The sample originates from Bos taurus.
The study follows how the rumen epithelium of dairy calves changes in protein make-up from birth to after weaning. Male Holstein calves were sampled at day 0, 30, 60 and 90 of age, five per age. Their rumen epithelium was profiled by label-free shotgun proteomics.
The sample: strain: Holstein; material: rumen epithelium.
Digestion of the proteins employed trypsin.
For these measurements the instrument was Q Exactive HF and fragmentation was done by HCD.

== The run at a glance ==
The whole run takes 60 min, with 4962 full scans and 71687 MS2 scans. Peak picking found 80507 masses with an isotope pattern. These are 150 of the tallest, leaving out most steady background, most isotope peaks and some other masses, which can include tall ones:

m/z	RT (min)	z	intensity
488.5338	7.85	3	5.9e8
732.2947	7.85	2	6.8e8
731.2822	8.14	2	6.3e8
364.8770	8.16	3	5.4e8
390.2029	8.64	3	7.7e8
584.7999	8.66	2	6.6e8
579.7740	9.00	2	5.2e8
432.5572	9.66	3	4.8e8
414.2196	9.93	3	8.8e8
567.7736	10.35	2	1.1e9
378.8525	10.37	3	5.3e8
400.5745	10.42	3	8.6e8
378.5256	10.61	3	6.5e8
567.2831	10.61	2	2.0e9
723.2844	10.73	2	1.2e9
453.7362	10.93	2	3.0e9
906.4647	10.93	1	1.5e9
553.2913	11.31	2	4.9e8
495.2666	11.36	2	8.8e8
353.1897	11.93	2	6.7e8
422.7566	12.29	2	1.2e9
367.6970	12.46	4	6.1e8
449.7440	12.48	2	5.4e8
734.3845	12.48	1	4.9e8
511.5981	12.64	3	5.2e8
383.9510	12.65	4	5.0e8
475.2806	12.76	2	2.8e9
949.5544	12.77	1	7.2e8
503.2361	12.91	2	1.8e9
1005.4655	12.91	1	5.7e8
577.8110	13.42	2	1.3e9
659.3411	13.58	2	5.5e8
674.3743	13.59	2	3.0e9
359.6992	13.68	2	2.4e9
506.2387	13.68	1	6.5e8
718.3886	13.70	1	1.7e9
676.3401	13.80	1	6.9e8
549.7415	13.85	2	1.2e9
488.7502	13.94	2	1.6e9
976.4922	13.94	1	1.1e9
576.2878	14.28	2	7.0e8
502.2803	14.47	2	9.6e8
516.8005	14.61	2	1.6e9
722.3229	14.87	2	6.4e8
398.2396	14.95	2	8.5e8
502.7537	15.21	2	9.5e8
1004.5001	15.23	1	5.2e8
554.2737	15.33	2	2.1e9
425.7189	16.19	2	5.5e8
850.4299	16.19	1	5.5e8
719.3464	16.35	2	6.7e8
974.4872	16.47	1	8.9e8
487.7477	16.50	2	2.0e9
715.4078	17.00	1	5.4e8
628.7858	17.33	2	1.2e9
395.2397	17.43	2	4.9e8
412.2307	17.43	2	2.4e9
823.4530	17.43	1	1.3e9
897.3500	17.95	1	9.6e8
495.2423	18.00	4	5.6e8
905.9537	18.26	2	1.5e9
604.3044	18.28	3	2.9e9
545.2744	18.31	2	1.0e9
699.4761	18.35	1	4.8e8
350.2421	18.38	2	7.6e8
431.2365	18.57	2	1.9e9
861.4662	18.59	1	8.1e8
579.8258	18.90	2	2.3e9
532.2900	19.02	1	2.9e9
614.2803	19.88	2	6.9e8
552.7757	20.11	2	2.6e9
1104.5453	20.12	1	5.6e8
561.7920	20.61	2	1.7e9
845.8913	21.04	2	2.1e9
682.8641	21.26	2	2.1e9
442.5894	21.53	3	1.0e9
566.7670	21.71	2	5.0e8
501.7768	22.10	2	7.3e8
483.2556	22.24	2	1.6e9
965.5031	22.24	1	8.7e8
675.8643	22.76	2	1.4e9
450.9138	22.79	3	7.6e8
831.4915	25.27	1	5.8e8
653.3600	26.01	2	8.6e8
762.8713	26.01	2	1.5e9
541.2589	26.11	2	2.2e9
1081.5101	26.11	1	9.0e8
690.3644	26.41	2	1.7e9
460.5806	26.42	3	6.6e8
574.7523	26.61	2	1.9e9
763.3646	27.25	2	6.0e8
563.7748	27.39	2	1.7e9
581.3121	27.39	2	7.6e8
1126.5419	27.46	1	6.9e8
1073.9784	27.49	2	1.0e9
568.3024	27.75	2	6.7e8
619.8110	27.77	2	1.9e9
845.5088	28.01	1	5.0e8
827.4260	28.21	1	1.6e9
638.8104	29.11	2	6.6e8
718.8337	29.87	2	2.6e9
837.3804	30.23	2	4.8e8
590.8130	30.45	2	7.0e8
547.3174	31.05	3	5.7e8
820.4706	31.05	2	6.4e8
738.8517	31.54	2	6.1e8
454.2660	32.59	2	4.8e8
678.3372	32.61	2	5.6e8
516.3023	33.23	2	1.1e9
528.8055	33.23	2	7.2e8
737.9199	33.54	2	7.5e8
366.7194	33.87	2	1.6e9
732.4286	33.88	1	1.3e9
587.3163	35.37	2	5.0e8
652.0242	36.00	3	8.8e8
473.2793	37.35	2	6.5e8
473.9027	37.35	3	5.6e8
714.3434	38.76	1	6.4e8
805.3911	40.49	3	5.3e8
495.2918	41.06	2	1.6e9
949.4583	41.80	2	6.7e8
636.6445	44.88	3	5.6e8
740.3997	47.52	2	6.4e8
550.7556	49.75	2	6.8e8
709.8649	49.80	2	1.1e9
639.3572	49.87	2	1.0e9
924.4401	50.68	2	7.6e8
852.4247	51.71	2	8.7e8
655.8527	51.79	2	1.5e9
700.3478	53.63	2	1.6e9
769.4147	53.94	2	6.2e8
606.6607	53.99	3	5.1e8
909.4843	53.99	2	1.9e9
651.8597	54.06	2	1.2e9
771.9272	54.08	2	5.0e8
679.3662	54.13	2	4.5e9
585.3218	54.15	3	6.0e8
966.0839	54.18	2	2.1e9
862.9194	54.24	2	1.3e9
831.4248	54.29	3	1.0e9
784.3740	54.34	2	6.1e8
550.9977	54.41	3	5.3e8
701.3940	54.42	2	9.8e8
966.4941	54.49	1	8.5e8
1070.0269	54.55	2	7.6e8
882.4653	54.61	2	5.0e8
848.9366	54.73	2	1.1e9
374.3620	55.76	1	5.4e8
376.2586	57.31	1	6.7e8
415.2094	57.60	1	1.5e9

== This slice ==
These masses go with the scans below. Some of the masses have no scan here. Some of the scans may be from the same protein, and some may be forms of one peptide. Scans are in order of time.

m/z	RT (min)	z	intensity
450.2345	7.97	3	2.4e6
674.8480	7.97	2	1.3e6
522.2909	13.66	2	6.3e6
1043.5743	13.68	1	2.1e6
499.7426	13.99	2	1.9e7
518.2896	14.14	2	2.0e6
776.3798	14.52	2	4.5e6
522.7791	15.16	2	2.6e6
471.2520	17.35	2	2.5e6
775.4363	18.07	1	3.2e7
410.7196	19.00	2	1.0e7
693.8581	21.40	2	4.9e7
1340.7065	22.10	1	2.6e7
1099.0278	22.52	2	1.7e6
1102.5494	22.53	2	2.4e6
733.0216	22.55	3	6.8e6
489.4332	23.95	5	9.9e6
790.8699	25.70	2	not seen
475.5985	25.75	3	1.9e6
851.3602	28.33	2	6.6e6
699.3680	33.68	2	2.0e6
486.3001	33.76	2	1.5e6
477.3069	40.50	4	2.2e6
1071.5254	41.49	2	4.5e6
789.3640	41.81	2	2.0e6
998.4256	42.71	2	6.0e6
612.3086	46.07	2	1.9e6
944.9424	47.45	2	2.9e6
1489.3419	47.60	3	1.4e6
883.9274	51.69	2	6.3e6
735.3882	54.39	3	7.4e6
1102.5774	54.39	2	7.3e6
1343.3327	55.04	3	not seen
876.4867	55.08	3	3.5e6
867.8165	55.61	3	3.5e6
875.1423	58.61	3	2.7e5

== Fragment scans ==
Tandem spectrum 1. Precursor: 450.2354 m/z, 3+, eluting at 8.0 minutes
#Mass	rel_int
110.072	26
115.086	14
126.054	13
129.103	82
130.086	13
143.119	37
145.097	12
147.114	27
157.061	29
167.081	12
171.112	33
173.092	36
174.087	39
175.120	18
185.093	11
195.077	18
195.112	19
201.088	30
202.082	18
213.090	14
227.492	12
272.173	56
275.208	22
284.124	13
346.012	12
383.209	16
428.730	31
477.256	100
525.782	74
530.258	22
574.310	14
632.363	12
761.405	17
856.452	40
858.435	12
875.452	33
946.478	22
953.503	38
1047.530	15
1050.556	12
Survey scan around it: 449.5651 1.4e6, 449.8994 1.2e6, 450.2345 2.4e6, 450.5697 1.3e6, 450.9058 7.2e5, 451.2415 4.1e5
Candidate: NSPPPPTKEEPR, 0.99
Source protein: NAD-dependent protein deacetylase sirtuin-2 (SIRT2, F6QK60)
Fragment ions:
mz,ion
477.26,y8++
525.78,y9++
272.17,y2+
856.45,y7+
174.09,a2+
953.50,y8+
428.73,y7++
530.26,y4+
195.11,internal PP
175.12,y1+
202.08,b2+
383.21,y10+++
574.31,y10++
167.08,internal SP-H2O
1050.56,y9+
185.09,internal SP

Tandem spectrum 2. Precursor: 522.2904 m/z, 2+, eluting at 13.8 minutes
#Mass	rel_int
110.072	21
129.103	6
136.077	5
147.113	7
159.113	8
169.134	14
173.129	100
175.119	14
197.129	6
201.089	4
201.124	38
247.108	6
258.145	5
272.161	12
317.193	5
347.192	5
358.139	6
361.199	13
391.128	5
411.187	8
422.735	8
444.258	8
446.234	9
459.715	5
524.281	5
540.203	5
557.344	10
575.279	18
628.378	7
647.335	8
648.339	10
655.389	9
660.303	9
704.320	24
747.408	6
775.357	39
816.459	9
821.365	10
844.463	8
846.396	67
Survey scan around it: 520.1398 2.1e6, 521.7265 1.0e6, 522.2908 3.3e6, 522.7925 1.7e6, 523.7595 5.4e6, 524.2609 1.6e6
Candidate: TVPVEAVNSK, 0.90
Source protein: Src substrate cortactin (CTTN, Q1RMR3)
Fragment ions:
mz,ion
173.13,a2+
201.12,b2+
647.34,y6+
147.11,y1+
129.10,y1-H2O+

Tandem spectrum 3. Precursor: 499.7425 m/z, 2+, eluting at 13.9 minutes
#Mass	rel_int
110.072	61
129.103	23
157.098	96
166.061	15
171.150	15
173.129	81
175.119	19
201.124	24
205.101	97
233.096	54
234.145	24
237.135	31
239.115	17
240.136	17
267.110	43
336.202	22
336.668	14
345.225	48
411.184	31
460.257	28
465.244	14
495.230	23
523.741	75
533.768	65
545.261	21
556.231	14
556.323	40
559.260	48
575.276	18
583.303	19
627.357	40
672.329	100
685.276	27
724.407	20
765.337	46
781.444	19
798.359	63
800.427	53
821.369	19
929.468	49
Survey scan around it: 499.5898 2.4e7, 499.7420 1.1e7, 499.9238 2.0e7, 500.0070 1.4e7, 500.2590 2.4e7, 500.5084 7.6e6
Candidate: SLLEGQDSK with a sodium ion in place of a proton (+21.982 Da) (unlocalised), 0.90
Source protein: IF rod domain-containing protein (KRT13, A0A3Q1LJB2)
Fragment ions:
mz,ion
173.13,a2+
798.36,y7+
765.34,b7+
685.28,y6+
234.15,y2+
201.12,b2+
129.10,y1-H2O+
556.23,y5+

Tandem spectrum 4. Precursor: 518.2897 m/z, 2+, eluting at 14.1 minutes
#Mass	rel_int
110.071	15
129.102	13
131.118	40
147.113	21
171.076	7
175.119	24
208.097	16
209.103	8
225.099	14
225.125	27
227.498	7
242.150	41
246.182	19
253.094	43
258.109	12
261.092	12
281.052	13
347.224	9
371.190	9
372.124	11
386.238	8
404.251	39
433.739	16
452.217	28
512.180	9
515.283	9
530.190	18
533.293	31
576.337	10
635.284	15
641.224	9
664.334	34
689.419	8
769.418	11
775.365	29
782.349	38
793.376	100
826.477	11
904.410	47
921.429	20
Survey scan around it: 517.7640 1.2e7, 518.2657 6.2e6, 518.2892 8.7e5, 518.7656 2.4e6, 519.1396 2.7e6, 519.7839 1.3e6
Candidate: SSTALIQTSK, 0.75
Source protein: IF rod domain-containing protein (KRT13, A0A3Q1LJB2), if the peptide is right
Fragment ions:
mz,ion
147.11,y1+
129.10,y1-H2O+
258.11,b3-H2O+
576.34,y5+
689.42,y6+

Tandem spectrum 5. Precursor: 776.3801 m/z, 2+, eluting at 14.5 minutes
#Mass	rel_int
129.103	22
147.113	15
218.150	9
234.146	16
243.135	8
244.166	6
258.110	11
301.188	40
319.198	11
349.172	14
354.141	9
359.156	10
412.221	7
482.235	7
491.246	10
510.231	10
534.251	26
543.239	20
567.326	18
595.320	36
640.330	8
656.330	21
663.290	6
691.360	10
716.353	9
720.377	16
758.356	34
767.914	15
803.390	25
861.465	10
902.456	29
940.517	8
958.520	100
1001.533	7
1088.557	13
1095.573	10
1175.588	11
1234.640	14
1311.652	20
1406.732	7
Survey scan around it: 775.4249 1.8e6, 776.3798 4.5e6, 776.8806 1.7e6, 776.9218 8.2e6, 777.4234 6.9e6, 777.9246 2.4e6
Candidate: SSTTSSVVSSAEQPGK, 0.99
Source protein: Protein phosphatase 1 regulatory inhibitor subunit 2 (PPP1R2, A0AAA9S627)
Fragment ions:
mz,ion
301.19,y3+
902.46,y9+
803.39,y8+
129.10,y1-H2O+
147.11,y1+
1088.56,y11+
258.11,b3-H2O+
1175.59,y12+
359.16,b4-H2O+
716.35,y7+
412.22,y4-NH3+
1001.53,y10+

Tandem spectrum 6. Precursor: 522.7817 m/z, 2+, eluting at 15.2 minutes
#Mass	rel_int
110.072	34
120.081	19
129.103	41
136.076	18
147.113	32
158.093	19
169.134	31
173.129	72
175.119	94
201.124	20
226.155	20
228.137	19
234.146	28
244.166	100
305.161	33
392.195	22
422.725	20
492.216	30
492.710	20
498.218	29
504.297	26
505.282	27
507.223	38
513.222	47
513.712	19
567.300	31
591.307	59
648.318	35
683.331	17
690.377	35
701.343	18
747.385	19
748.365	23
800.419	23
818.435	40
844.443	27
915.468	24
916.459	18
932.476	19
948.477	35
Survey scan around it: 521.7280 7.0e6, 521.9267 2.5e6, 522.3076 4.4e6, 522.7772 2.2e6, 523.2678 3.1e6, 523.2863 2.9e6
Against scan 2, this peptide measures about 0.98 Da heavier. Shared peaks include that scan's b2+ and y1+. Shifted by that mass: scan 2's y6+ to 648.32.
Candidate: TVPVEAVN[+0.9840]SK, 0.95
Source protein: Src substrate cortactin (CTTN, Q1RMR3)
Fragment ions:
mz,ion
173.13,a2+
129.10,y1-H2O+
648.32,y6+
147.11,y1+
234.15,y2+
844.44,y8+
422.73,y8++
201.12,b2+
747.39,y7+

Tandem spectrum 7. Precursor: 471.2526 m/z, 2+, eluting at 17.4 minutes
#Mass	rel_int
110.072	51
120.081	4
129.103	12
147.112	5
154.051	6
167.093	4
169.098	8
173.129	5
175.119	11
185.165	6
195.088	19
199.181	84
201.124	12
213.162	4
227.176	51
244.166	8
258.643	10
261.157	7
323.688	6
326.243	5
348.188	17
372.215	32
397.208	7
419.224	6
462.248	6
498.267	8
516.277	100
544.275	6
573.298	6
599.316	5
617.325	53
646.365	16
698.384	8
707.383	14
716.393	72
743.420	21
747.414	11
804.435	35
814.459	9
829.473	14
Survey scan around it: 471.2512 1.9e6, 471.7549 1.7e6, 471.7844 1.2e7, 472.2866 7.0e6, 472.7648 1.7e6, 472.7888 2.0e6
Candidate: HGSWVISR, 0.90
Source protein: Flavin-containing monooxygenase (FMO2, G5E540)
Fragment ions:
mz,ion
110.07,imm H
804.44,y7+
195.09,b2+
747.41,y6+
175.12,y1+
462.25,precursor-H2O++
167.09,a2+
Another precursor seems to contribute: LLVTPASGGK [z=2] - y1+ 147.11, b2+ 227.18, y3+ 261.16, b3+ 326.24, y4+ 348.19, y5+ 419.22, y6+ 516.28, y7+ 617.33, y8+ 716.39, y9+ 829.47

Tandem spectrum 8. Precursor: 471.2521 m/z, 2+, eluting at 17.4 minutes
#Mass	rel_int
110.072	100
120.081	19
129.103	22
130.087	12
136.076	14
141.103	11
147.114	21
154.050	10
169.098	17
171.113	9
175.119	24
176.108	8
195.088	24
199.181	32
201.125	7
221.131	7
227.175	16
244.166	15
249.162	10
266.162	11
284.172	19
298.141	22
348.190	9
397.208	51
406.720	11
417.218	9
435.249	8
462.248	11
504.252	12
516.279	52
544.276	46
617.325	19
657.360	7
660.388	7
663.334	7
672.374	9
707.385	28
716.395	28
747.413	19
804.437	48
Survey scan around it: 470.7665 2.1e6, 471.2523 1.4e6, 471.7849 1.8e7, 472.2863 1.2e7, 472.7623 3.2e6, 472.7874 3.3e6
Same precursor as scan 7 and at about the same time. Recurring here: scan 7's b2+, y1+, y6+ and y7+.
Candidate: HGSWVISR, 0.99
Source protein: Flavin-containing monooxygenase (FMO2, G5E540)
Fragment ions:
mz,ion
110.07,imm H
804.44,y7+
195.09,b2+
175.12,y1+
747.41,y6+
462.25,precursor-H2O++
660.39,y5+
Another precursor seems to contribute: LLVTPASGGK [z=2] - y1+ 147.11, b2+ 227.18, y4+ 348.19, y6+ 516.28, y7+ 617.33, y8+ 716.40

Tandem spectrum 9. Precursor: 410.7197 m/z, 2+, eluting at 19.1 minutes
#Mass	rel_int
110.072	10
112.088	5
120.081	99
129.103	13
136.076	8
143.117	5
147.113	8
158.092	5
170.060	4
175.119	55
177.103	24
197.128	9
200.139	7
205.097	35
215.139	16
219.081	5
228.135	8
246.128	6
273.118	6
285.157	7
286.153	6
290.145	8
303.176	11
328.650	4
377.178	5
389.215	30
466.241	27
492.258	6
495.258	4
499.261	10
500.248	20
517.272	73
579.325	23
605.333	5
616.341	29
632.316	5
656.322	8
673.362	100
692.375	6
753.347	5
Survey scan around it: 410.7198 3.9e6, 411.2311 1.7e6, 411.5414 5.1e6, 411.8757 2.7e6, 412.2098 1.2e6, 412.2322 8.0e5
Candidate: FGVQVDR, 0.99
Source protein: Src substrate cortactin (CTTN, Q1RMR3)
Fragment ions:
mz,ion
673.36,y6+
120.08,imm F
517.27,y4+
175.12,y1+
205.10,b2+
389.22,y3+
616.34,y5+
177.10,a2+
500.25,y4-NH3+
499.26,y4-H2O+
290.15,y2+
228.14,internal VQ
200.14,internal VQ-CO
285.16,internal GVQ
286.15,b3-H2O+
273.12,y2-NH3+
158.09,y1-NH3+
112.09,imm R-NH3

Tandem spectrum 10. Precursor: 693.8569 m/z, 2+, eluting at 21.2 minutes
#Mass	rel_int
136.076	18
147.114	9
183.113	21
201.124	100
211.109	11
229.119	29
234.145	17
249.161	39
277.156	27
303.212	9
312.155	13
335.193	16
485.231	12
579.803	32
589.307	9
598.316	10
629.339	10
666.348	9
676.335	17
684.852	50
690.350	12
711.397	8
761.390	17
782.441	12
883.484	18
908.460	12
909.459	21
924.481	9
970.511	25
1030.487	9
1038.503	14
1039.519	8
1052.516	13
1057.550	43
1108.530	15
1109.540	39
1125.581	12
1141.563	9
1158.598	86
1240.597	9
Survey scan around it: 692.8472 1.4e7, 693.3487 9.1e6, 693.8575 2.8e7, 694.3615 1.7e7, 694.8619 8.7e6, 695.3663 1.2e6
Candidate: unidentified

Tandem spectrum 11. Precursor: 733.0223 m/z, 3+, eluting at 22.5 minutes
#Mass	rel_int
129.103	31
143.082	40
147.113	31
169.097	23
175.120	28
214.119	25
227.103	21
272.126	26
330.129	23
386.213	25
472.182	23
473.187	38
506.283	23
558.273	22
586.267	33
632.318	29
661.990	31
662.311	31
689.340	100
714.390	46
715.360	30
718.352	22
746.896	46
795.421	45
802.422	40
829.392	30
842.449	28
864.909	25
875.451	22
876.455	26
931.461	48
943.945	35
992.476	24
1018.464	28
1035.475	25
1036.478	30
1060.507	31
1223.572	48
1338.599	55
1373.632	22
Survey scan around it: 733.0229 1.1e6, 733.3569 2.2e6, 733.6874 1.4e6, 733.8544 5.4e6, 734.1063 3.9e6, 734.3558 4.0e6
Candidate: AAAPSAAGQVAC[+57.0215]DHC[+57.0215]LQATAVK, 0.90
Source protein: E3 ubiquitin/ISG15 ligase TRIM25 (TRIM25, A6QLA8)
Fragment ions:
mz,ion
143.08,b2+
943.95,y18++
147.11,y1+
129.10,y1-H2O+
829.39,y15++
864.91,y16++
214.12,b3+
992.48,y19++
1373.63,y12+

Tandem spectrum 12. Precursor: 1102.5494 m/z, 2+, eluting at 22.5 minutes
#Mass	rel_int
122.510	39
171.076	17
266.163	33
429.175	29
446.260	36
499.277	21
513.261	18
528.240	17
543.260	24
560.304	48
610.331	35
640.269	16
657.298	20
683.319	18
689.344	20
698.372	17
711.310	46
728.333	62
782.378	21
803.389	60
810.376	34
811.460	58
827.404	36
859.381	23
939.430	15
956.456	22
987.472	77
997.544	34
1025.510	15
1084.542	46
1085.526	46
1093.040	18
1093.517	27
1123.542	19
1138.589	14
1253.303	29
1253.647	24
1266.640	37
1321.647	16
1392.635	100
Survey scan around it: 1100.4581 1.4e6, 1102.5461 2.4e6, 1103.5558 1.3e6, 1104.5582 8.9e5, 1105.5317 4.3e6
Candidate: KPEELTIPGDAGGPC[+57.0215]APHTQK selected as M+1, 0.60
Source protein: E3 ubiquitin/ISG15 ligase TRIM25 (TRIM25, A6QLA8), if the peptide is right
Fragment ions:
mz,ion
1392.64,y14+
811.46,b7+
610.33,y5+
956.46,b19-NH3++
1123.54,y11+
1093.04,precursor-H2O++
698.37,b6+

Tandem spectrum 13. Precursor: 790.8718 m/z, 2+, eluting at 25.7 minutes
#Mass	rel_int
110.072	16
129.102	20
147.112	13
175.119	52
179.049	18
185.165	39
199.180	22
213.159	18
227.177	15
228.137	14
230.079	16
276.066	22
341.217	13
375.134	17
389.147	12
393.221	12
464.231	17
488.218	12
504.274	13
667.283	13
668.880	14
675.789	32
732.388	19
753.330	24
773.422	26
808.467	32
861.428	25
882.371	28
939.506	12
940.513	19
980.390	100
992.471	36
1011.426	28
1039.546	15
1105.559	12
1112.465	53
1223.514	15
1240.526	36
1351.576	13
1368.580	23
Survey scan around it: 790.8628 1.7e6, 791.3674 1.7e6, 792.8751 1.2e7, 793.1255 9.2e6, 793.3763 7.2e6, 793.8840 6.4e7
Candidate: LVQQTEEC[+57.0215]AEAFR, 0.99
Source protein: L-fucose kinase (FCSK, A6QP44)
Fragment ions:
mz,ion
1112.47,y9+
175.12,y1+
185.17,a2+
1240.53,y10+
675.79,y11-H2O++
1011.43,y8+
882.37,y7+
753.33,y6+
1368.58,y11+
213.16,b2+
1223.51,y10-NH3+
1351.58,y11-NH3+
341.22,b3+
393.22,y3+

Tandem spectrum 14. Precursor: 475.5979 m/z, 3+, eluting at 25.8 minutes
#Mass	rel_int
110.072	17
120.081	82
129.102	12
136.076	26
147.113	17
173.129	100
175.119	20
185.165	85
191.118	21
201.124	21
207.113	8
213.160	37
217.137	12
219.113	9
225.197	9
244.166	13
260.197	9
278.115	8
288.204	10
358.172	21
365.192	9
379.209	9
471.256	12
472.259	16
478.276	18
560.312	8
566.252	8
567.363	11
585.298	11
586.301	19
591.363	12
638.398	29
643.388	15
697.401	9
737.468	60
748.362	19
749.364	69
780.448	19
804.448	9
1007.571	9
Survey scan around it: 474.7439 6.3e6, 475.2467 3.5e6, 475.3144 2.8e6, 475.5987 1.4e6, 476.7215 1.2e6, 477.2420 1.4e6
Candidate: FAAQNLHQNLIR, 0.99
Source protein: Integrin-linked kinase-associated serine/threonine phosphatase 2C (ILKAP, Q0IIF0)
Fragment ions:
mz,ion
120.08,imm F
191.12,a2+
175.12,y1+
780.45,y6+
110.07,imm H
643.39,y5+
288.20,y2+
1007.57,y8+
379.21,internal LHQ
219.11,b2+
365.19,internal NLH

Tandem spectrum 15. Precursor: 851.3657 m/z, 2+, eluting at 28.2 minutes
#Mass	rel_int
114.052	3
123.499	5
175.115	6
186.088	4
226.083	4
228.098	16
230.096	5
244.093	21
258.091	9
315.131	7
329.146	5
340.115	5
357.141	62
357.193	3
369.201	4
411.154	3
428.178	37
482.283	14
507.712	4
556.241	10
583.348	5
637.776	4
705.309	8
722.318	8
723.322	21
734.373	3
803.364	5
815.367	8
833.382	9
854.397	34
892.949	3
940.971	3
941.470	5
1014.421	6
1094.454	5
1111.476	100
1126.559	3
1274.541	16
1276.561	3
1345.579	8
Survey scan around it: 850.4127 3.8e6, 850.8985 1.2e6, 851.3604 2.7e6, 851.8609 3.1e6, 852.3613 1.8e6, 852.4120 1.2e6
Candidate: [+42.0106]-ANEAYPC[+57.0215]PC[+57.0215]DIGHR, 0.99
Source protein: Carboxymethylenebutenolidase homolog (CMBL, F1N2I5)
Fragment ions:
mz,ion
1111.48,y9+
357.14,b3+
428.18,b4+
854.40,y7+
244.09,internal NE
1274.54,y10+
228.10,b2+
482.28,y4+
556.24,y9++
258.09,internal PC[+57.0215]
1345.58,y11+
315.13,internal NEA
1014.42,y8+
329.15,a3+
340.12,b3-NH3+
1094.45,y9-NH3+
230.10,internal PC[+57.0215]-CO
637.78,y10++
369.20,y3+
226.08,internal NE-H2O
507.71,y8++
411.15,b4-NH3+

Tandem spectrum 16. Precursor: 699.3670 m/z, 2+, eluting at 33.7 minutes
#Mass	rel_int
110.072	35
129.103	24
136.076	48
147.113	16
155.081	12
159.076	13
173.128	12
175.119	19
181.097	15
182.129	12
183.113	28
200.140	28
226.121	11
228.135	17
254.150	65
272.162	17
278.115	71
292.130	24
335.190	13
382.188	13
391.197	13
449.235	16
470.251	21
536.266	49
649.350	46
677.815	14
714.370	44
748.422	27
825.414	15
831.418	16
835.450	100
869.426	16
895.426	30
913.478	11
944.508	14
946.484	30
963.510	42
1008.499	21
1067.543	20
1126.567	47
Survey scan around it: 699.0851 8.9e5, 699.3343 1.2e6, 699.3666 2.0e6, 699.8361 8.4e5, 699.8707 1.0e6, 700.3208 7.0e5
Candidate: ASIYQSVISNTSK, 0.99
Source protein: Flavin-containing monooxygenase (FMO2, G5E540)
Fragment ions:
mz,ion
835.45,y8+
254.15,b3-H2O+
536.27,y5+
136.08,imm Y
1126.57,y10+
649.35,y6+
963.51,y9+
946.48,y9-NH3+
748.42,y7+
292.13,internal YQ
129.10,y1-H2O+
272.16,b3+
449.24,y4+
147.11,y1+
159.08,b2+
335.19,y3+

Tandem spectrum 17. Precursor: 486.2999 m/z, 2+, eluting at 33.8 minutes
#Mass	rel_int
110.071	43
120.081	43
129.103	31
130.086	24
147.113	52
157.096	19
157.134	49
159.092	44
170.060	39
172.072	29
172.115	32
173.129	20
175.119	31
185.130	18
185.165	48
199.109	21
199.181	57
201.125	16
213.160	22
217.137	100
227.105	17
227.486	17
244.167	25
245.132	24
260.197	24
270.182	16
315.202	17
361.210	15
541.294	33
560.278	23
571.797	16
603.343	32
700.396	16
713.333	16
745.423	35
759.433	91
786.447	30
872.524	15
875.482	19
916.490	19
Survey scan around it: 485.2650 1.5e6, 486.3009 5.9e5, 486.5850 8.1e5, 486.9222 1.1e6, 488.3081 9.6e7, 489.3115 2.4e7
Candidate: VLGVLEVSR, 0.80
Source protein: Integrin-linked kinase-associated serine/threonine phosphatase 2C (ILKAP, Q0IIF0), if the peptide is right
Fragment ions:
mz,ion
759.43,y7+
185.17,a2+
603.34,y5+
175.12,y1+
213.16,b2+
270.18,b3+
872.52,y8+

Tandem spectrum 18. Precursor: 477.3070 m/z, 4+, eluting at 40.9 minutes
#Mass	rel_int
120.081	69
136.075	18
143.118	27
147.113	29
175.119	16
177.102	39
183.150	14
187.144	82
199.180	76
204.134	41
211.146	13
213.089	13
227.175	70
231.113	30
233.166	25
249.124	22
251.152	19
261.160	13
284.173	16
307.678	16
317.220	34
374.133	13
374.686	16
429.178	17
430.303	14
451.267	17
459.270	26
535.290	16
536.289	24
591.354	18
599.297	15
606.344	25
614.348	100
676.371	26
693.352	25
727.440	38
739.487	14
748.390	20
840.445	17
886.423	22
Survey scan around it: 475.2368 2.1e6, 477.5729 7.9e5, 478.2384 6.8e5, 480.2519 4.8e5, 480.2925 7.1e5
Candidate: unassigned

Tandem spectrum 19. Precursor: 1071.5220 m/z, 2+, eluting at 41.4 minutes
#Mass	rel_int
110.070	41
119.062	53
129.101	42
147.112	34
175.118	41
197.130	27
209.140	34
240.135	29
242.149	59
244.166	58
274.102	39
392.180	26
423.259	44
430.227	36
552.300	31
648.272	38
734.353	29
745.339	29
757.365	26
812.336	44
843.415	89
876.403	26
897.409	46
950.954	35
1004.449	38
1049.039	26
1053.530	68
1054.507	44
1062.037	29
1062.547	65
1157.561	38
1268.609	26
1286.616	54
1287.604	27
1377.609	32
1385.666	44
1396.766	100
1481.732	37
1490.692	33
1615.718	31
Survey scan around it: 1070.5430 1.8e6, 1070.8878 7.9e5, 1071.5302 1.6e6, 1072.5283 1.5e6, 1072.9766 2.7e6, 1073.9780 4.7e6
Candidate: LQKEEEVEFLYNENMVK, 0.90
Source protein: Isoleucine--tRNA ligase, cytoplasmic (IARS1, A0AAA9TK25)
Fragment ions:
mz,ion
242.15,b2+
1286.62,y10+
897.41,y7+
1385.67,y11+
129.10,y1-H2O+
1157.56,y9+
950.95,y15++
147.11,y1+
734.35,y6+
1268.61,y10-H2O+
757.37,b6+

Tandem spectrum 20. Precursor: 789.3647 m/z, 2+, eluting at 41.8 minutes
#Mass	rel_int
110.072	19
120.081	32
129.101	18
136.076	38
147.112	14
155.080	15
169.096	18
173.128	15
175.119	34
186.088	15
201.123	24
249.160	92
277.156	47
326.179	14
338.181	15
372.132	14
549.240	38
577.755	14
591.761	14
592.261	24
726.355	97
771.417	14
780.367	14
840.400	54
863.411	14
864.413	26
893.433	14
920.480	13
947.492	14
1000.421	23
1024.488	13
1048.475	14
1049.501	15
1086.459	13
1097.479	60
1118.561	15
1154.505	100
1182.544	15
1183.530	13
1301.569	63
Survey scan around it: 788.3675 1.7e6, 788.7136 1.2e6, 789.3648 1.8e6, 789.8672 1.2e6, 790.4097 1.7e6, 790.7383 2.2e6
Candidate: LYFGPC[+57.0215]NPYQYR, 0.99
Source protein: Flavin-containing monooxygenase (FMO2, G5E540)
Fragment ions:
mz,ion
1154.51,y9+
726.36,y5+
249.16,a2+
1301.57,y10+
1097.48,y8+
840.40,y6+
277.16,b2+
549.24,y8++
136.08,imm Y
175.12,y1+
120.08,imm F
1000.42,y7+
155.08,internal GP
338.18,y2+
577.76,y9++
780.37,precursor-H2O++
372.13,internal PC[+57.0215]N

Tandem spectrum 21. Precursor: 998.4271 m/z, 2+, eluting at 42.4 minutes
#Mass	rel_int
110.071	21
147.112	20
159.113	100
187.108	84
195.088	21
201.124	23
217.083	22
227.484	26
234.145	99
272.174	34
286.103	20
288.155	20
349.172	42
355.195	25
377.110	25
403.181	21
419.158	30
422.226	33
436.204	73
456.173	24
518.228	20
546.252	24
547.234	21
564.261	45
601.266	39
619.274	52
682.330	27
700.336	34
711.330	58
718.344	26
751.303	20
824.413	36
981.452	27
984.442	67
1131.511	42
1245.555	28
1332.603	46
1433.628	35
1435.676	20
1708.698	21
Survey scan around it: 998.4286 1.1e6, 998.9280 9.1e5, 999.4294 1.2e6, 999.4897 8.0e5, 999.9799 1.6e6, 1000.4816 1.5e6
Candidate: unidentified

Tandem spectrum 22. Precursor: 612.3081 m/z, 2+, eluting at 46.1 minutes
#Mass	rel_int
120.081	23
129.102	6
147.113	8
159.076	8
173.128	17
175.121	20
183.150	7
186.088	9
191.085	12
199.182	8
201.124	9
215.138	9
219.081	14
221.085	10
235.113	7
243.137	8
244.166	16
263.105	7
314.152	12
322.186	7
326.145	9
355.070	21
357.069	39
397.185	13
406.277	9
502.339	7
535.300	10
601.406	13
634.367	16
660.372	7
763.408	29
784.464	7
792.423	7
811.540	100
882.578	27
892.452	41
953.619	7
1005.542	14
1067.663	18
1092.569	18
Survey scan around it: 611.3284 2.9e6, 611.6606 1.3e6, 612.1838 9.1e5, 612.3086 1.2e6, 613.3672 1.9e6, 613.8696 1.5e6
Candidate: MSLEEVNVFR, 0.99
Source protein: Probable ATP-dependent RNA helicase DDX46 (DDX46, A0A3Q1MR43)
Fragment ions:
mz,ion
892.45,y7+
763.41,y6+
120.08,imm F
175.12,y1+
1092.57,y9+
634.37,y5+
219.08,b2+
1005.54,y8+
191.09,a2+
314.15,b3-H2O+
535.30,y4+
322.19,y2+

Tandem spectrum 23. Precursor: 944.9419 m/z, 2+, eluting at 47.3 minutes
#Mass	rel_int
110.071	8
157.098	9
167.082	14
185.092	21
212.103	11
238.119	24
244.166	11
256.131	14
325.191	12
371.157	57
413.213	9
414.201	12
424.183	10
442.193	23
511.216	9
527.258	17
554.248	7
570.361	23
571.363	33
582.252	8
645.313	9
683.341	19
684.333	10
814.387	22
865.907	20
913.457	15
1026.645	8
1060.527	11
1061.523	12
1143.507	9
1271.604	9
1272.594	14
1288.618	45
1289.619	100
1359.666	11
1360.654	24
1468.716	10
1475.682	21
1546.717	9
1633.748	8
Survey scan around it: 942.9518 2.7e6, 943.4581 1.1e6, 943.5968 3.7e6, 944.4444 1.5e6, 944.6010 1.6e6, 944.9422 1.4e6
Candidate: EANVDAVDIM[+15.9949]GC[+57.0215]TALHR selected as M+1, 0.75
Source protein: Ankyrin repeat domain 44 (ANKRD44, A0ABI0P6T0), if the peptide is right
Fragment ions:
mz,ion
1289.62,y11+ M+1
1288.62,y11+
814.39,y7+
414.20,b4+
1359.67,y12+
1271.60,y11-NH3+
511.22,b5-H2O+
582.25,b6-H2O+
110.07,imm H

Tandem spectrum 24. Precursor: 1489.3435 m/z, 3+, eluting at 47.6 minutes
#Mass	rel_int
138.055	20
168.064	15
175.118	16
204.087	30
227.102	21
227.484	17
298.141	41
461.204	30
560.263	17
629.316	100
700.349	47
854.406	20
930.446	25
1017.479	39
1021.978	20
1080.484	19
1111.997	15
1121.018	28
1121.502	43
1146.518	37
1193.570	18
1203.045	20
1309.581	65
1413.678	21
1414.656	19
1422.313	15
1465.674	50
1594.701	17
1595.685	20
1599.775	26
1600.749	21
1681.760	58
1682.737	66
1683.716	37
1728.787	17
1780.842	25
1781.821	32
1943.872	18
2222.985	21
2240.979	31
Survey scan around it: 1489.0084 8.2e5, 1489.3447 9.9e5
Candidate: AEPSPSREPELGYSVETTEYPEAYVSEGVYESTEAPGHYR selected as M+3, 0.99
Source protein: Src substrate cortactin (CTTN, Q1RMR3)
Fragment ions:
mz,ion
629.32,y5+
1309.58,y11+
1681.76,y15+
1465.67,y13+
700.35,y6+
298.14,b3+
1017.48,y9+
1146.52,y10+
2240.98,y20+
461.20,internal YPEA
1121.02,y20++
1599.78,b15+
930.45,y8+
1780.84,y16+
2222.99,b20+
1413.68,b13+
227.10,internal EP
854.41,b8+
1021.98,b19-NH3++
1080.48,b10+
1943.87,y17+
1193.57,b11+
1594.70,y14+
1728.79,b16+
175.12,y1+
1112.00,b20++

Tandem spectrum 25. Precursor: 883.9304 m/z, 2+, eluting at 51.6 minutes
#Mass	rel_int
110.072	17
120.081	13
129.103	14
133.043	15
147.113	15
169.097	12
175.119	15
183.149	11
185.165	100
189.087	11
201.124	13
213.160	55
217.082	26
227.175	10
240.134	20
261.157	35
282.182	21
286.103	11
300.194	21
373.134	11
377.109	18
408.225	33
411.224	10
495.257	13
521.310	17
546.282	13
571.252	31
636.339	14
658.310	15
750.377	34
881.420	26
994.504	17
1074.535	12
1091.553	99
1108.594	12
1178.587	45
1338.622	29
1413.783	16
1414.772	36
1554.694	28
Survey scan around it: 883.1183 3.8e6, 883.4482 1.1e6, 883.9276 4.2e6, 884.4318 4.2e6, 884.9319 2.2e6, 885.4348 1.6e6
Candidate: VLSEC[+57.0215]SPLMNDIFNK, 0.99
Source protein: Coatomer subunit beta (COPB1, A0JN39)
Fragment ions:
mz,ion
185.17,a2+
1091.55,y9+
213.16,b2+
1178.59,y10+
261.16,y2+
750.38,y6+
408.23,y3+
571.25,b5-H2O+
1338.62,y11+
1554.69,y13+
217.08,internal SE
881.42,y7+
282.18,b3-H2O+
300.19,b3+
521.31,y4+
994.50,y8+
133.04,imm C(cam)
147.11,y1+
636.34,y5+
129.10,y1-H2O+
546.28,y9++
201.12,internal LS
120.08,imm F
1074.54,y9-NH3+
189.09,internal SE-CO
411.22,b4-H2O+

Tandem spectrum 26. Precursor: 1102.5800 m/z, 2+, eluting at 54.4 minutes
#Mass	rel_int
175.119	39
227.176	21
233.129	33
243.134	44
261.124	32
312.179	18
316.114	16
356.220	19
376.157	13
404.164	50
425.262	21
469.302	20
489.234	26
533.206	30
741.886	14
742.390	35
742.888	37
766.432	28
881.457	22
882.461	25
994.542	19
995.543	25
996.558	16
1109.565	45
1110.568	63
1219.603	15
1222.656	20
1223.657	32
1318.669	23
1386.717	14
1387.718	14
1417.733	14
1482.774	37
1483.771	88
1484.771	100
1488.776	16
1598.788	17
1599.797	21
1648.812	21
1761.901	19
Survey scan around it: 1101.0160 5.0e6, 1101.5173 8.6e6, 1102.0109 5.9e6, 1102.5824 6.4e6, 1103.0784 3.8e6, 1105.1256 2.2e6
Candidate: KNTVLC[+57.0215]AVVEQFLQAEQAR, 0.90
Source protein: E3 ubiquitin/ISG15 ligase TRIM25 (TRIM25, A6QLA8)
Fragment ions:
mz,ion
1484.77,b13-H2O+
175.12,y1+
742.89,b13-H2O++
1318.67,y11+
881.46,y15++
1648.81,y14+
1761.90,y15+
1488.78,y13+
1219.60,y10+
1417.73,y12+

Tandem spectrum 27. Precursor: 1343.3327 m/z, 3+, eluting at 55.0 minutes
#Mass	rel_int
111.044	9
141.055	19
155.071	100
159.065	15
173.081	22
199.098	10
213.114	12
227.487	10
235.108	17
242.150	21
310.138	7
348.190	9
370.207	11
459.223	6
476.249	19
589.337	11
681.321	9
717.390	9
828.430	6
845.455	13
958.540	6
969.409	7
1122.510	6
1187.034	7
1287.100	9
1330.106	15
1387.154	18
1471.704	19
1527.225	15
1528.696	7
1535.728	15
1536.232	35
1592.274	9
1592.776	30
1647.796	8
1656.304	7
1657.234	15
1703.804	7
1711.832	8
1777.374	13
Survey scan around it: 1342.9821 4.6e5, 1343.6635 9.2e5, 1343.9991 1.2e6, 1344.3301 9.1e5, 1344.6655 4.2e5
Candidate: YALQLQQIQGLISSIEAQLSELRSEMEC[+57.0215]QNQEYK, 0.90
Source protein: IF rod domain-containing protein (KRT13, A0A3Q1LJB2)
Fragment ions:
mz,ion
1536.23,y26++ M+1
1592.78,y27++ M+1
1471.70,y25++
476.25,b4+
235.11,b2+
1535.73,y26++
1330.11,y22++
1527.23,y26-NH3++
845.46,b7+
589.34,b5+
370.21,internal QLQ
348.19,b3+
717.39,b6+
1592.27,y27++
681.32,y5+
1647.80,y28-NH3++
1711.83,y29-NH3++
1656.30,y28++
969.41,y7+
958.54,b8+
459.22,b4-NH3+
828.43,b7-NH3+

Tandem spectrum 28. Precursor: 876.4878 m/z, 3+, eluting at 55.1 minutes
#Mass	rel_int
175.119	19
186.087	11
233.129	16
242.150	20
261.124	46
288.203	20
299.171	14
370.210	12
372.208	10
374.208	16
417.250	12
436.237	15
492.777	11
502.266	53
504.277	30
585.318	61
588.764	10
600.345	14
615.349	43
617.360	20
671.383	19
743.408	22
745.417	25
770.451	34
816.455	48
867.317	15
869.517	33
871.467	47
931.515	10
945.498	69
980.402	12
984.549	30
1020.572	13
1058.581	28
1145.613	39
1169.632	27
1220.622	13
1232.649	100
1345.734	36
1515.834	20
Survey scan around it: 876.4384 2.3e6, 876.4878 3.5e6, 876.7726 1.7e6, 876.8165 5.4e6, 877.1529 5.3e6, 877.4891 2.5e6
Candidate: [+26.0157]-YALQLQQIQGLISSIEAQLSELR, 0.85
Source protein: IF rod domain-containing protein (KRT13, A0A3Q1LJB2)
Fragment ions:
mz,ion
1232.65,y11+
945.50,y8+
502.27,b4+
816.46,y7+
871.47,b7+
261.12,b2+
615.35,b5+
1145.61,y10+
1345.73,y12+
504.28,y4+
984.55,b8+
1058.58,y9+
1169.63,b10+
745.42,y6+
743.41,b6+
242.15,internal LQ
1515.83,y14+
288.20,y2+
617.36,y5+
175.12,y1+
374.21,b3+
233.13,a2+
299.17,internal IQG
417.25,y3+
370.21,internal QLQ
186.09,internal QG

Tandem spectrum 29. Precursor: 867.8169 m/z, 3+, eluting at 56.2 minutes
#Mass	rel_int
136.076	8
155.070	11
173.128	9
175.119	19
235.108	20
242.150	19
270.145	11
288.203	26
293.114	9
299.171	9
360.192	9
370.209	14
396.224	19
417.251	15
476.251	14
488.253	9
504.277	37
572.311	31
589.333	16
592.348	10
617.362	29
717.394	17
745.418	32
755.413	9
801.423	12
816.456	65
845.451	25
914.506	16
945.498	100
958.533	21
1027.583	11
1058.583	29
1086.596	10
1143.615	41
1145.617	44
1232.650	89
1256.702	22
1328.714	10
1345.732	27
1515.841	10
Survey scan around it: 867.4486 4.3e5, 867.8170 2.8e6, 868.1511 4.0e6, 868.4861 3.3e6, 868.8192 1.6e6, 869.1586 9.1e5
Relative to scan 28, the neutral mass is about 26.01 Da lighter. Shared peaks include that scan's y6+, y7+, y8+, y9+, y10+, y11+, y12+ and y14+. Moved by the same mass: scan 28's b2+ to 235.11, b4+ to 476.25, b5+ to 589.33, b6+ to 717.39, b7+ to 845.45.
Candidate: YALQLQQIQGLISSIEAQLSELR, 0.99
Source protein: IF rod domain-containing protein (KRT13, A0A3Q1LJB2)
Fragment ions:
mz,ion
945.50,y8+
1232.65,y11+
816.46,y7+
1145.62,y10+
1143.62,b10+
504.28,y4+
745.42,y6+
572.31,b5-NH3+
1058.58,y9+
617.36,y5+
1345.73,y12+
288.20,y2+
845.45,b7+
1256.70,b11+
958.53,b8+
235.11,b2+
175.12,y1+
242.15,internal LQ
717.39,b6+
589.33,b5+
476.25,b4+
370.21,internal QLQ
1328.71,y12-NH3+
1086.60,b9+
1515.84,y14+
299.17,internal IQG
136.08,imm Y

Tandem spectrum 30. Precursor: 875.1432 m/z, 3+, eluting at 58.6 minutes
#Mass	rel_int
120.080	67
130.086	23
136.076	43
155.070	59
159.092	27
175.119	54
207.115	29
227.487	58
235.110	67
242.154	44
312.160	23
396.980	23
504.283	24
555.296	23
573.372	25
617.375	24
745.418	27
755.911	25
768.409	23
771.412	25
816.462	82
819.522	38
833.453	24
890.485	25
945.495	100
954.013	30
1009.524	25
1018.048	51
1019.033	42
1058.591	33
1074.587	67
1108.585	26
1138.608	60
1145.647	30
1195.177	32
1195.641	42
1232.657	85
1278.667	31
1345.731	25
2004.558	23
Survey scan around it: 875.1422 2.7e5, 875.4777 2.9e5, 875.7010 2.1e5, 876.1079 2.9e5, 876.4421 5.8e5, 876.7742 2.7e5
Candidate: no reliable match

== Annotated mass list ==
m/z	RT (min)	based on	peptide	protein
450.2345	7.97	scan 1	NSPPPPTKEEPR	SIRT2
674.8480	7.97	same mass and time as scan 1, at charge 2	NSPPPPTKEEPR	SIRT2
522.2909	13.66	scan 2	TVPVEAVNSK	CTTN
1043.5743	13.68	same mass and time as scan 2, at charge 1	TVPVEAVNSK	CTTN
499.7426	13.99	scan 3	SLLEGQDSK with a sodium ion in place of a proton (+21.982 Da); the site is not settled	KRT13
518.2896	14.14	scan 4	SSTALIQTSK (uncertain)	KRT13, if the peptide is right
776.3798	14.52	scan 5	SSTTSSVVSSAEQPGK	PPP1R2
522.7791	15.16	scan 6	TVPVEAVN[+0.9840]SK	CTTN
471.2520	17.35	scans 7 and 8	HGSWVISR	FMO2
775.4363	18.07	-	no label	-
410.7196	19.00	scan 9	FGVQVDR	CTTN
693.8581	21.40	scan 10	no label	-
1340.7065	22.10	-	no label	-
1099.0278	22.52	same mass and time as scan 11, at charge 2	AAAPSAAGQVAC[+57.0215]DHC[+57.0215]LQATAVK	TRIM25
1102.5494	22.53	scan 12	KPEELTIPGDAGGPC[+57.0215]APHTQK selected as M+1 (uncertain)	TRIM25, if the peptide is right
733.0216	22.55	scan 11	AAAPSAAGQVAC[+57.0215]DHC[+57.0215]LQATAVK	TRIM25
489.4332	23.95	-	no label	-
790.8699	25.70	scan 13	LVQQTEEC[+57.0215]AEAFR	FCSK
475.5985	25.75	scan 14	FAAQNLHQNLIR	ILKAP
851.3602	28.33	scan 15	[+42.0106]-ANEAYPC[+57.0215]PC[+57.0215]DIGHR	CMBL
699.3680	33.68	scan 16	ASIYQSVISNTSK	FMO2
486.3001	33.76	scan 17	VLGVLEVSR (uncertain)	ILKAP, if the peptide is right
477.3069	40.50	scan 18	no label	-
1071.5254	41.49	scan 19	LQKEEEVEFLYNENMVK	IARS1
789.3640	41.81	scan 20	LYFGPC[+57.0215]NPYQYR	FMO2
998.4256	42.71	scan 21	no label	-
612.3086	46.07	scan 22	MSLEEVNVFR	DDX46
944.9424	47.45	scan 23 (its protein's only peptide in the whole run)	EANVDAVDIM[+15.9949]GC[+57.0215]TALHR selected as M+1 (uncertain)	ANKRD44, if the peptide is right (rests on one peptide)
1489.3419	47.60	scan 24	AEPSPSREPELGYSVETTEYPEAYVSEGVYESTEAPGHYR selected as M+3	CTTN
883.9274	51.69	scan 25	VLSEC[+57.0215]SPLMNDIFNK	COPB1
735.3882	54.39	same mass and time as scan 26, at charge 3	KNTVLC[+57.0215]AVVEQFLQAEQAR	TRIM25
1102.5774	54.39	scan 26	KNTVLC[+57.0215]AVVEQFLQAEQAR	TRIM25
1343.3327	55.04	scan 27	YALQLQQIQGLISSIEAQLSELRSEMEC[+57.0215]QNQEYK	KRT13
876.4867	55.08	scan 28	[+26.0157]-YALQLQQIQGLISSIEAQLSELR	KRT13
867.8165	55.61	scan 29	YALQLQQIQGLISSIEAQLSELR	KRT13
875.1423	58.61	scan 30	no label	-

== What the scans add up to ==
- Scans 2, 6, 9 and 24: 3 peptides of Src substrate cortactin (CTTN, Q1RMR3). These scans cover residues 125-131, 337-346 and 429-468 of its 538 residues.
- Scans 3, 27, 28 and 29: 3 peptides of IF rod domain-containing protein (KRT13, A0A3Q1LJB2). These scans cover residues 352-385 and 403-411 of its 415 residues. Scan 4 may belong here too.
- Scans 7, 8, 16 and 20: 3 peptides of Flavin-containing monooxygenase (FMO2, G5E540). These scans cover residues 52-64, 216-223 and 462-473 of its 532 residues.
- Scans 11 and 26: 2 peptides of E3 ubiquitin/ISG15 ligase TRIM25 (TRIM25, A6QLA8). These scans cover residues 65-83 and 97-118 of its 631 residues. Scan 12 may belong here too.